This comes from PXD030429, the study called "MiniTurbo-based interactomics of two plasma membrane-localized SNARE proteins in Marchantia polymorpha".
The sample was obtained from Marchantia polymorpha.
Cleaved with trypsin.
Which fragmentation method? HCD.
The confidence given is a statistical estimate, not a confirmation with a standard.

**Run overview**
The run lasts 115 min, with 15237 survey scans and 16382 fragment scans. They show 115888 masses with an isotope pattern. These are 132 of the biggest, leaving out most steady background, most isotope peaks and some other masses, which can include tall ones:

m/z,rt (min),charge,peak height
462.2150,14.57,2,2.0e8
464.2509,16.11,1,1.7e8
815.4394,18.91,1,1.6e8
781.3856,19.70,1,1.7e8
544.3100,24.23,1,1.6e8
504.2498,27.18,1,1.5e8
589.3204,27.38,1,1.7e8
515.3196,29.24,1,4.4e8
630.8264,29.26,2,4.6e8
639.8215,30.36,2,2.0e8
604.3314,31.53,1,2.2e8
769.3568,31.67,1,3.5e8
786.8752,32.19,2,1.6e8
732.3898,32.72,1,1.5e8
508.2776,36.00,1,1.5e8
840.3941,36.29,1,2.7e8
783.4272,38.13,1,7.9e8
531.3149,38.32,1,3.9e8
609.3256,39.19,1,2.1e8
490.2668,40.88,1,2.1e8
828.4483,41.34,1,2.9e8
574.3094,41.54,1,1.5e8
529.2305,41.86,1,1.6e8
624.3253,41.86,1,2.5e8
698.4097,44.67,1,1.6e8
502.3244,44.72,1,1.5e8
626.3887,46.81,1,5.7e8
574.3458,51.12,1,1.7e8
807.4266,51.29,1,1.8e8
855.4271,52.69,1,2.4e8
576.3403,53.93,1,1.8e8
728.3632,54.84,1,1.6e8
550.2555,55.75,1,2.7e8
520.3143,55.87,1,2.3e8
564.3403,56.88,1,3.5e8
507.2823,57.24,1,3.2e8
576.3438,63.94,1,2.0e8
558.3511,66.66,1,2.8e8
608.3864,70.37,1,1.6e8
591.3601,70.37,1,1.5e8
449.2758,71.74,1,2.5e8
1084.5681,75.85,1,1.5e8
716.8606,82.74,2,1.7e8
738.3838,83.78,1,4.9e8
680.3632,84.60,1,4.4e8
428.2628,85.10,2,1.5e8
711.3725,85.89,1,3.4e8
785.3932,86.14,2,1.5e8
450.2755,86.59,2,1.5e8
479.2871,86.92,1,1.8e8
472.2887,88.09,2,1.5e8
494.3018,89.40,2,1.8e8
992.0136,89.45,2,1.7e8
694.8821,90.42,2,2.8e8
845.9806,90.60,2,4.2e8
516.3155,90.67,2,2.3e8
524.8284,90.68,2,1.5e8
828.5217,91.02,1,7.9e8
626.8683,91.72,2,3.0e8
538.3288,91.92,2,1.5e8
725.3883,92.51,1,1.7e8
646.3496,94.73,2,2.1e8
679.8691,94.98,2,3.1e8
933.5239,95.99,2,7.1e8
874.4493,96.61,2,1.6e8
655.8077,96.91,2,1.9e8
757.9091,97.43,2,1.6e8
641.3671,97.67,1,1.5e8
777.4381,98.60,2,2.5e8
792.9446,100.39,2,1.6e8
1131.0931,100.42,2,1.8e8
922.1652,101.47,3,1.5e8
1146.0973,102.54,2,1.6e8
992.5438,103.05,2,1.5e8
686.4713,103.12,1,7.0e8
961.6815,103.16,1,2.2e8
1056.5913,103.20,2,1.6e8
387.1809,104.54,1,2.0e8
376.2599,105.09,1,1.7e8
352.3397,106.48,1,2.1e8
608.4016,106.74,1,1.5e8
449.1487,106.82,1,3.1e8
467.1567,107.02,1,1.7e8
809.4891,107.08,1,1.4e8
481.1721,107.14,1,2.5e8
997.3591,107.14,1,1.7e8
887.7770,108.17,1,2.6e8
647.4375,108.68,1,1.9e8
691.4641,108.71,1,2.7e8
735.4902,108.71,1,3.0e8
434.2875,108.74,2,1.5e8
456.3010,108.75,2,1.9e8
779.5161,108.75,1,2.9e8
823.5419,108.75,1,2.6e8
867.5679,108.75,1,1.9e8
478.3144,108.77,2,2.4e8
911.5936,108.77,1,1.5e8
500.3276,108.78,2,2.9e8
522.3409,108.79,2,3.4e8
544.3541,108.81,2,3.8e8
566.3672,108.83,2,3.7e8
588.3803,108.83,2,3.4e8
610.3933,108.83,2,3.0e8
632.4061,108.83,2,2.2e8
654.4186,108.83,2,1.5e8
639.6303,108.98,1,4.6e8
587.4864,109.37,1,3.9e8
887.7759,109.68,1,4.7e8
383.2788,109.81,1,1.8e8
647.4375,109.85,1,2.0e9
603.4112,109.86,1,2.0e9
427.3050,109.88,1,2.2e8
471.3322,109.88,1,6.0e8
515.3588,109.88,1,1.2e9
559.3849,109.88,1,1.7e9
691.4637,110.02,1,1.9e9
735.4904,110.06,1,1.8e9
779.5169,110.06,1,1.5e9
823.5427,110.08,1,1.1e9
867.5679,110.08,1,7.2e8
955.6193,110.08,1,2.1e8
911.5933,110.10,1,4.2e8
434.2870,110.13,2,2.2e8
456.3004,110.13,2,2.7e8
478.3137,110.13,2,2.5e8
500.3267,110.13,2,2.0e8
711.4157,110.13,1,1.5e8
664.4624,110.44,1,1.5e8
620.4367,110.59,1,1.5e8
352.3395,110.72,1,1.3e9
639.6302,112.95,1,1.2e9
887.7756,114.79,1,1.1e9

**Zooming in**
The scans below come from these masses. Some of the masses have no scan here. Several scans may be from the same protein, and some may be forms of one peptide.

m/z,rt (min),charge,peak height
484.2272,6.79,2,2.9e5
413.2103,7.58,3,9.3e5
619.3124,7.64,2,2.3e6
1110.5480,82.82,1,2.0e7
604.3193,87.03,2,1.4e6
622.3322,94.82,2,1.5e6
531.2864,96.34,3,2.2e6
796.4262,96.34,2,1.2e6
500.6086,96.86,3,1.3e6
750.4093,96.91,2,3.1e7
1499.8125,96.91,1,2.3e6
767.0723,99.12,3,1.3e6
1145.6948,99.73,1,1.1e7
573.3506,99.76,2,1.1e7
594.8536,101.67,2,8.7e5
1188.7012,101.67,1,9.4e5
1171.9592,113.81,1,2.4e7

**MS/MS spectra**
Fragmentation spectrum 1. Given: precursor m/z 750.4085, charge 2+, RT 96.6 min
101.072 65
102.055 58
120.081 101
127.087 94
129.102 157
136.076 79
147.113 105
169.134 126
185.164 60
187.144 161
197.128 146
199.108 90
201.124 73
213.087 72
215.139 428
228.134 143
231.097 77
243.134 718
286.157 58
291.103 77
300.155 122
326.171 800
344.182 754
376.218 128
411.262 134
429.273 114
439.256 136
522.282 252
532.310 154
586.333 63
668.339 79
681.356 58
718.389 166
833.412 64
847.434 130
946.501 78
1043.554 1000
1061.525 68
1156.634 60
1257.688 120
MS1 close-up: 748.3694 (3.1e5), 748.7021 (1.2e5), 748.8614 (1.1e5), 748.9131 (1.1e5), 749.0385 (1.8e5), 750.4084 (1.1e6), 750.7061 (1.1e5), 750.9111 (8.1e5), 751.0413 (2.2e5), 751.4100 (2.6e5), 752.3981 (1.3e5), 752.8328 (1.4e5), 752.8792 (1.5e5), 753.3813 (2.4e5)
Peptide candidates:
- IETLPVEWGVTQK (confidence 99%)
From: Uncharacterized protein (Mp_7g04100, A0AAF6BVZ3)
Peak annotations: 1043.554: y9, 326.171: b3-H2O, 344.182: b3, 243.134: b2, 215.139: a2, 522.282: y9²⁺, 718.389: y6, 129.102: y1-H2O, 532.310: y5, 197.128: internal PV, 439.256: b4-H2O, 411.262: internal TLPV, 847.434: y7, 376.218: y3, 169.134: internal PV-CO, 1257.688: y11, 147.113: y1, 668.339: internal PVEWGV, 946.501: y8, 231.097: internal ET, 201.124: internal VT, 213.087: internal ET-H2O, 101.072: immonium Q, 1156.634: y10, 102.055: immonium E

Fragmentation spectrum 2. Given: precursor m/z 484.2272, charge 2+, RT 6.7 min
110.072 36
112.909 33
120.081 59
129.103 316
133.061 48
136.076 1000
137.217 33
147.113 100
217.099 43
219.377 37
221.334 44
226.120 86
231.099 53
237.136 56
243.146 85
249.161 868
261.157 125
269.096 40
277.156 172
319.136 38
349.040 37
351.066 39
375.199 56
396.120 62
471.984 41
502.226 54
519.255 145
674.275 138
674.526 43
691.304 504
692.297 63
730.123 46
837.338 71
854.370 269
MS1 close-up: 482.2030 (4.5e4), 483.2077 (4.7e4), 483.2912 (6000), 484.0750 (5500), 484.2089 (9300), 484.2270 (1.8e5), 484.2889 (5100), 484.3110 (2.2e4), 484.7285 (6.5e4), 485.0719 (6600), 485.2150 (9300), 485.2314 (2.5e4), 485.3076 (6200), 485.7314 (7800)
Peptide candidates:
- IYGDGSNKN (confidence 99%)
From: Uncharacterized protein (Mp_7g04100, A0AAF6BVZ3)
Peak annotations: 136.076: immonium Y, 249.161: a2, 691.304: y7, 854.370: y8, 277.156: b2, 519.255: y5, 674.275: y7-NH3, 261.157: y2, 243.146: y2-H2O, 837.338: y8-NH3, 375.199: y3, 502.226: y5-NH3, 133.061: y1

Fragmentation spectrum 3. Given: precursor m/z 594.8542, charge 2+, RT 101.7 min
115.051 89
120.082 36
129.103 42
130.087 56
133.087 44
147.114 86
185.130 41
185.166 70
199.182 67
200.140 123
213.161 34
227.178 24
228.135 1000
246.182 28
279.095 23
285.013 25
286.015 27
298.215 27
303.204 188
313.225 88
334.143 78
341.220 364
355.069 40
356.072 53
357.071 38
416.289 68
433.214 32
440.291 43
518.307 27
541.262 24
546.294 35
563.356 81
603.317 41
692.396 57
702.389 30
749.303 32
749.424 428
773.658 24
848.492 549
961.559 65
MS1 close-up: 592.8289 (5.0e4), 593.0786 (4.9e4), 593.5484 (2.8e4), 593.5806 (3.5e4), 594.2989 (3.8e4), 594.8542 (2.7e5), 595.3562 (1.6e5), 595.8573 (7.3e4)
Peptide candidates:
- [+43.0058]-ALIVGEFIGVK (confidence 90%)
From: Uncharacterized protein (Mp_7g04100, A0AAF6BVZ3)
Peak annotations: 228.135: b2, 848.492: y8, 749.424: y7, 341.220: b3, 303.204: y3, 200.140: a2, 115.051: b1, 313.225: a3, 147.114: y1, 563.356: y5, 334.143: internal GEF, 185.166: internal IV-CO, 416.289: y4, 199.182: internal LI-CO, 692.396: y6, 130.087: y1-NH3, 440.291: b4, 129.103: y1-H2O, 120.082: immonium F, 213.161: internal IV, 246.182: y2, 227.178: internal LI

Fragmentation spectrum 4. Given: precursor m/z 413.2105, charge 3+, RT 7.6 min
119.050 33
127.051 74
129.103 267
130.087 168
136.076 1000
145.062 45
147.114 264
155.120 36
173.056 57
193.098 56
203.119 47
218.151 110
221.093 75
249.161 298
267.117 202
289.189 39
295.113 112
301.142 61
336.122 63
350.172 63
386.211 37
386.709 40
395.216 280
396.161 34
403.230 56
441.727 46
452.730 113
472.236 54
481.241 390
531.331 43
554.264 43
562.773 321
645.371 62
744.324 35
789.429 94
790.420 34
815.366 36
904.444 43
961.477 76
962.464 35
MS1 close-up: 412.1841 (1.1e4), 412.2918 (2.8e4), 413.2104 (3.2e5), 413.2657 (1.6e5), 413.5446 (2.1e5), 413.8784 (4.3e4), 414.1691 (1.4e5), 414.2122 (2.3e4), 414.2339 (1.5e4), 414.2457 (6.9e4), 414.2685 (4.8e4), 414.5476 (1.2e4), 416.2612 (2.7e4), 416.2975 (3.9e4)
Compared with scan 2, this peptide measures about 270.17 Da heavier. Moved by the same mass: that scan's y1 to 403.230 (y4 here), y2 to 531.331 (y5 here), y3 to 645.371 (y6 here), y5 to 789.429 (y8 here), y7 to 961.477 (y10 here).
Peptide candidates:
- IYGDGSNKNAAK (confidence 99%)
From: Uncharacterized protein (Mp_7g04100, A0AAF6BVZ3)
Peak annotations: 136.076: immonium Y, 481.241: y10²⁺, 562.773: y11²⁺, 249.161: a2, 395.216: y8²⁺, 129.103: y1-H2O, 147.114: y1, 130.087: y1-NH3, 452.730: y9²⁺, 218.151: y2, 789.429: y8, 961.477: y10, 221.093: internal YG, 127.051: internal GS-H2O, 336.122: internal YGD, 645.371: y6, 173.056: internal GD, 193.098: internal YG-CO, 403.230: y4, 472.236: y10-H2O²⁺, 145.062: internal GS, 554.264: y11-NH3²⁺, 531.331: y5, 904.444: y9, 289.189: y3

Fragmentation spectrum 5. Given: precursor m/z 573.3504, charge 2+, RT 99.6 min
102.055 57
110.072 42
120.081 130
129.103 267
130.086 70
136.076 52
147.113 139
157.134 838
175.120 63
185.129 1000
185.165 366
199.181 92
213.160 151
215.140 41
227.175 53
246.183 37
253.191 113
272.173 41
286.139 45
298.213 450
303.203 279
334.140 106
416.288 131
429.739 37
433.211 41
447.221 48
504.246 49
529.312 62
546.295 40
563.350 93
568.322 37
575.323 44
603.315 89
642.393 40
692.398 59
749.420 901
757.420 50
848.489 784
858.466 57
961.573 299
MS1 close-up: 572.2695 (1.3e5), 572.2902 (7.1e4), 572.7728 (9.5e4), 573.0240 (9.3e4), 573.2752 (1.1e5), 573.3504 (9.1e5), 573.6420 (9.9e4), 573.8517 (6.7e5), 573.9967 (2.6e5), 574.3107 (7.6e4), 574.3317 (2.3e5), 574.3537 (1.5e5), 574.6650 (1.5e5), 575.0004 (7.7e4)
Against scan 3, this peptide measures about 43.01 Da lighter. Shared peaks include scan 3's y1, y2, y3, y4, y5, y6, y7 and y8. Shifted by that mass: that scan's b2 to 185.129, b3 to 298.213.
Peptide candidates:
- ALIVGEFIGVK (confidence 99%)
From: Uncharacterized protein (Mp_7g04100, A0AAF6BVZ3)
Peak annotations: 185.129: b2, 749.420: y7, 157.134: a2, 848.489: y8, 298.213: b3, 185.165: internal IV-CO, 961.573: y9, 303.203: y3, 129.103: y1-H2O, 213.160: internal IV, 147.113: y1, 416.288: y4, 120.081: immonium F, 334.140: internal GEF, 563.350: y5, 199.181: internal LI-CO, 130.086: y1-NH3, 692.398: y6, 102.055: immonium E, 227.175: internal LI, 286.139: internal VGE, 433.211: internal VGEF, 246.183: y2

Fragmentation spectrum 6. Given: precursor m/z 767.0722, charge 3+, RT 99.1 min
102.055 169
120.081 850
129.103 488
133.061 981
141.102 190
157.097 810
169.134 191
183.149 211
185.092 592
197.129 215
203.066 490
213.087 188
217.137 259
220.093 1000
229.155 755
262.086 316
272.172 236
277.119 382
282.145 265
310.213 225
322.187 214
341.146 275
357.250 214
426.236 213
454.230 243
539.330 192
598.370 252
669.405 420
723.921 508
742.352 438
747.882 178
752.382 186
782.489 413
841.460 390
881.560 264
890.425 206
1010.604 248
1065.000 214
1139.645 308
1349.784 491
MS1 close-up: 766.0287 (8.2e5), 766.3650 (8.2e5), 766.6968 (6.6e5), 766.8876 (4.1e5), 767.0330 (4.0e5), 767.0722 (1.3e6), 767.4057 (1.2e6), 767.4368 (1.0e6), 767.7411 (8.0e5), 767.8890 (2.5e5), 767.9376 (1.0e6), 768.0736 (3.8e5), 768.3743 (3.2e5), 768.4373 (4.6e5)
Peptide candidates:
- M[+15.9949]NPIQKIPVLVTPEGGIFESN (confidence 60%)
From: Uncharacterized protein (Mp_7g04100, A0AAF6BVZ3), if the peptide is right
Peak annotations: 220.093: y2, 133.061: y1, 120.081: immonium F, 203.066: y2-NH3, 841.460: b7, 262.086: b2, 341.146: internal PEGG, 454.230: internal PEGGI, 310.213: internal IPV, 102.055: immonium E

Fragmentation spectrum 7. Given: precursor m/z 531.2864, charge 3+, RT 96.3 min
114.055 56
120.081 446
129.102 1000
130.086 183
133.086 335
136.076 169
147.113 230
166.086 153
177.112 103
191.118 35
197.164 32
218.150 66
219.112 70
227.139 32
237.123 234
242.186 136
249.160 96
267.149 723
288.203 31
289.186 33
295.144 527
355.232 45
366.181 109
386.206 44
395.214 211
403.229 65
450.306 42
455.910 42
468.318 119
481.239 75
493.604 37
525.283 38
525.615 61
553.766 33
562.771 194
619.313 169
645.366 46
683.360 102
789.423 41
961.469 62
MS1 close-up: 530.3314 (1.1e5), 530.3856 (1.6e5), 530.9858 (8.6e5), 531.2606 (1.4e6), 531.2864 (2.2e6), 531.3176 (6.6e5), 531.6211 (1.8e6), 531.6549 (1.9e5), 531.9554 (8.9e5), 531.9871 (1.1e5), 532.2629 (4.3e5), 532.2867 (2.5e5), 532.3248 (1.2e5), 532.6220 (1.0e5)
Against scan 4, the neutral mass is about 354.23 Da heavier. Shared peaks include scan 4's y3, y4, y6, y8, y8²⁺, y10, y10²⁺ and y11²⁺.
Peptide candidates:
- [+42.0106]-ALKIYGDGSNKNAAK (confidence 99%)
From: Uncharacterized protein (Mp_7g04100, A0AAF6BVZ3)
Peak annotations: 129.102: y1-H2O, 147.113: y1, 395.214: y8²⁺, 562.771: y11²⁺, 130.086: y1-NH3, 136.076: immonium Y, 619.313: y12²⁺, 468.318: b4, 683.360: y13²⁺, 481.239: y10²⁺, 218.150: y2, 403.229: y4, 961.469: y10, 525.615: parent-NH3³⁺, 114.055: b1, 645.366: y6, 355.232: b3, 386.206: y4-NH3, 450.306: b4-H2O, 455.910: y13³⁺, 789.423: y8, 525.283: parent-H2O³⁺, 493.604: y14³⁺, 553.766: y11-H2O²⁺, 289.186: y3, 227.139: b2

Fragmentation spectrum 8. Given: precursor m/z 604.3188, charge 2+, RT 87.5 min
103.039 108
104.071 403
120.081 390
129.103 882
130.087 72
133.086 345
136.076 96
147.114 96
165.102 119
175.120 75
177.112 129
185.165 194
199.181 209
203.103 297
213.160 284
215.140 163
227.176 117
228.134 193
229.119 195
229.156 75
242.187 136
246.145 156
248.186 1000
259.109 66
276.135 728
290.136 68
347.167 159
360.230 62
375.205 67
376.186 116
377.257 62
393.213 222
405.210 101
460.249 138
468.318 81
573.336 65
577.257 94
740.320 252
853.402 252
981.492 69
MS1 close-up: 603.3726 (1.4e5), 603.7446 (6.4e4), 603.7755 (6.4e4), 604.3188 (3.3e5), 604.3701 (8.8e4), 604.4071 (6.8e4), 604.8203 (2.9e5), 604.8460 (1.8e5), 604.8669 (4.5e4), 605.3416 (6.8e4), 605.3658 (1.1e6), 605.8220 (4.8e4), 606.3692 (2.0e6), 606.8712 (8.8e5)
Compared with scan 7, this peptide measures about 384.21 Da lighter. Recurring here: scan 7's b4 and y1. Moved by the same mass: that scan's y8 to 405.210 (y4 here), y10 to 577.257 (y6 here).
Peptide candidates:
- [+42.0106]-ALKIYGDGSNK (confidence 99%)
From: Uncharacterized protein (Mp_7g04100, A0AAF6BVZ3)
Peak annotations: 129.103: y1-H2O, 740.320: y7, 853.402: y8, 393.213: b7-H2O²⁺, 405.210: y4, 136.076: immonium Y, 147.114: y1, 577.257: y6, 468.318: b4, 130.087: y1-NH3, 981.492: y9

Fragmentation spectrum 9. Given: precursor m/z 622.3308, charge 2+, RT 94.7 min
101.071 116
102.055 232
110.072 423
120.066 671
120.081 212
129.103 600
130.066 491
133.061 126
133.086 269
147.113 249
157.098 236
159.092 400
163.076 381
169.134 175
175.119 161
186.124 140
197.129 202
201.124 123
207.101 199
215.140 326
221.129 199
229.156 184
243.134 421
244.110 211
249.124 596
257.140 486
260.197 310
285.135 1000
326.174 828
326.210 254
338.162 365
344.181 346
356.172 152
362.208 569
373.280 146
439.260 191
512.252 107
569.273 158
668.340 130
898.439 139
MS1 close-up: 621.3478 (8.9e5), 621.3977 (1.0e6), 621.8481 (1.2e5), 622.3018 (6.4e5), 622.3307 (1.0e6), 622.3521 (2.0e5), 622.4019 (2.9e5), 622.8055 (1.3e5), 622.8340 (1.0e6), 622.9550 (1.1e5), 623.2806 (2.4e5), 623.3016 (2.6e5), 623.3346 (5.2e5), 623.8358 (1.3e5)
Relative to scan 1, this peptide measures about 256.16 Da lighter. The peaks in common include that scan's b2 and b3. Moved by the same mass: that scan's y3 to 120.066 (y1 here).
Peptide candidates:
- IETLPVEWGVT (confidence 50%)
From: Uncharacterized protein (Mp_7g04100, A0AAF6BVZ3), if the peptide is right
Peak annotations: 326.174: b3-H2O, 120.066: y1, 243.134: b2, 159.092: immonium W, 344.181: b3, 215.140: a2, 102.055: y1-H2O, 439.260: b4-H2O, 569.273: internal PVEWG, 668.340: internal PVEWGV, 201.124: y2-H2O, 512.252: internal PVEW

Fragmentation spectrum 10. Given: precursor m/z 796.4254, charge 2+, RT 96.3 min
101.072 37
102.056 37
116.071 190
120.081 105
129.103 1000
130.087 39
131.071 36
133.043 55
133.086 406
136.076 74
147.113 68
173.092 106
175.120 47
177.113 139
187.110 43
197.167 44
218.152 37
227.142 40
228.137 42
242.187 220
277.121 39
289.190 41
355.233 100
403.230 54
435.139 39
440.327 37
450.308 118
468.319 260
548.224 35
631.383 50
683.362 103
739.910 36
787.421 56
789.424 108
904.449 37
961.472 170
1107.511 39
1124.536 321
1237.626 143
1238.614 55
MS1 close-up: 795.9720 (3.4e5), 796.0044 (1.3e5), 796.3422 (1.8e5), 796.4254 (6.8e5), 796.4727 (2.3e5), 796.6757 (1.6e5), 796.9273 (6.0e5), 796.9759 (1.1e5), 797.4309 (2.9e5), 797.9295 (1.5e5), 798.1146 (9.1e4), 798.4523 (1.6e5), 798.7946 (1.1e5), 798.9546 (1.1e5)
The same neutral mass as scan 7, at another charge and at about the same time. Shared peaks include scan 7's b4, y1, y2, y3, y4, y8, y10 and y13²⁺.
Peptide candidates:
- [+42.0106]-ALKIYGDGSNKNAAK (confidence 99%)
From: Uncharacterized protein (Mp_7g04100, A0AAF6BVZ3)
Peak annotations: 129.103: y1-H2O, 1124.536: y11, 468.319: b4, 242.187: internal LK, 961.472: y10, 1237.626: y12, 450.308: b4-H2O, 789.424: y8, 683.362: y13²⁺, 355.233: b3, 136.076: immonium Y, 147.113: y1, 787.421: parent-H2O²⁺, 403.230: y4, 631.383: b5, 289.190: y3, 227.142: b2, 1107.511: y11-NH3, 130.087: y1-NH3, 440.327: a4, 904.449: y9, 218.152: y2, 739.910: y14²⁺

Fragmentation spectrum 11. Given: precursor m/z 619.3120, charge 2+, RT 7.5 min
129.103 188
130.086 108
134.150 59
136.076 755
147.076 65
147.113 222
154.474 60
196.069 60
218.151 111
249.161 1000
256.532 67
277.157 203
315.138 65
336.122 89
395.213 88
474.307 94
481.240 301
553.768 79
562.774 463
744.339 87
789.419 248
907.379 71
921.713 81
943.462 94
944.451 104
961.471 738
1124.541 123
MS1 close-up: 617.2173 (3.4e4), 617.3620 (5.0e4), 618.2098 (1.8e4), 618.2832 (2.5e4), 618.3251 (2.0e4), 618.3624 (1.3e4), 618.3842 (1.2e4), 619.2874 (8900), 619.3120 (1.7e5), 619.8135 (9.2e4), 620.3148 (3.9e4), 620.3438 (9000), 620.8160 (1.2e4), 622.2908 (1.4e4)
Same neutral mass as scan 4, at another charge and at about the same time. Recurring here: that scan's y1, y2, y8, y8²⁺, y10, y10²⁺ and y11²⁺.
Peptide candidates:
- IYGDGSNKNAAK (confidence 90%)
From: Uncharacterized protein (Mp_7g04100, A0AAF6BVZ3)
Peak annotations: 249.161: a2, 136.076: immonium Y, 961.471: y10, 562.774: y11²⁺, 481.240: y10²⁺, 789.419: y8, 147.113: y1, 277.157: b2, 129.103: y1-H2O, 1124.541: y11, 218.151: y2, 130.086: y1-NH3, 944.451: y10-NH3, 943.462: y10-H2O, 336.122: internal YGD, 395.213: y8²⁺, 553.768: y11-H2O²⁺

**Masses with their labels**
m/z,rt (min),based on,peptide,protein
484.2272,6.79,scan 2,IYGDGSNKN,Uncharacterized protein (A0AAF6BVZ3)
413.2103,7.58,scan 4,IYGDGSNKNAAK,Uncharacterized protein (A0AAF6BVZ3)
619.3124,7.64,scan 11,IYGDGSNKNAAK,Uncharacterized protein (A0AAF6BVZ3)
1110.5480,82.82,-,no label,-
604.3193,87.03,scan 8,[+42.0106]-ALKIYGDGSNK,Uncharacterized protein (A0AAF6BVZ3)
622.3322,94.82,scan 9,IETLPVEWGVT (uncertain),"Uncharacterized protein (A0AAF6BVZ3), if the peptide is right"
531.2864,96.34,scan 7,[+42.0106]-ALKIYGDGSNKNAAK,Uncharacterized protein (A0AAF6BVZ3)
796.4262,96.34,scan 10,[+42.0106]-ALKIYGDGSNKNAAK,Uncharacterized protein (A0AAF6BVZ3)
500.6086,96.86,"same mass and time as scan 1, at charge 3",IETLPVEWGVTQK,Uncharacterized protein (A0AAF6BVZ3)
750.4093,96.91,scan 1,IETLPVEWGVTQK,Uncharacterized protein (A0AAF6BVZ3)
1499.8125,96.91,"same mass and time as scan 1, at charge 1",IETLPVEWGVTQK,Uncharacterized protein (A0AAF6BVZ3)
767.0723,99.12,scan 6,M[+15.9949]NPIQKIPVLVTPEGGIFESN (uncertain),"Uncharacterized protein (A0AAF6BVZ3), if the peptide is right"
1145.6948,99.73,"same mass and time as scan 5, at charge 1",ALIVGEFIGVK,Uncharacterized protein (A0AAF6BVZ3)
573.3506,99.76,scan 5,ALIVGEFIGVK,Uncharacterized protein (A0AAF6BVZ3)
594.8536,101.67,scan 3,[+43.0058]-ALIVGEFIGVK,Uncharacterized protein (A0AAF6BVZ3)
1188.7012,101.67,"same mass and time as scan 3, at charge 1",[+43.0058]-ALIVGEFIGVK,Uncharacterized protein (A0AAF6BVZ3)
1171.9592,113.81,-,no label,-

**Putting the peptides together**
- Scans 1, 2, 3, 4, 5, 7, 8, 10 and 11: 6 peptides of Uncharacterized protein (Mp_7g04100, A0AAF6BVZ3). These scans cover residues 2-40 of its 423 residues. Scans 6 and 9 may belong here too.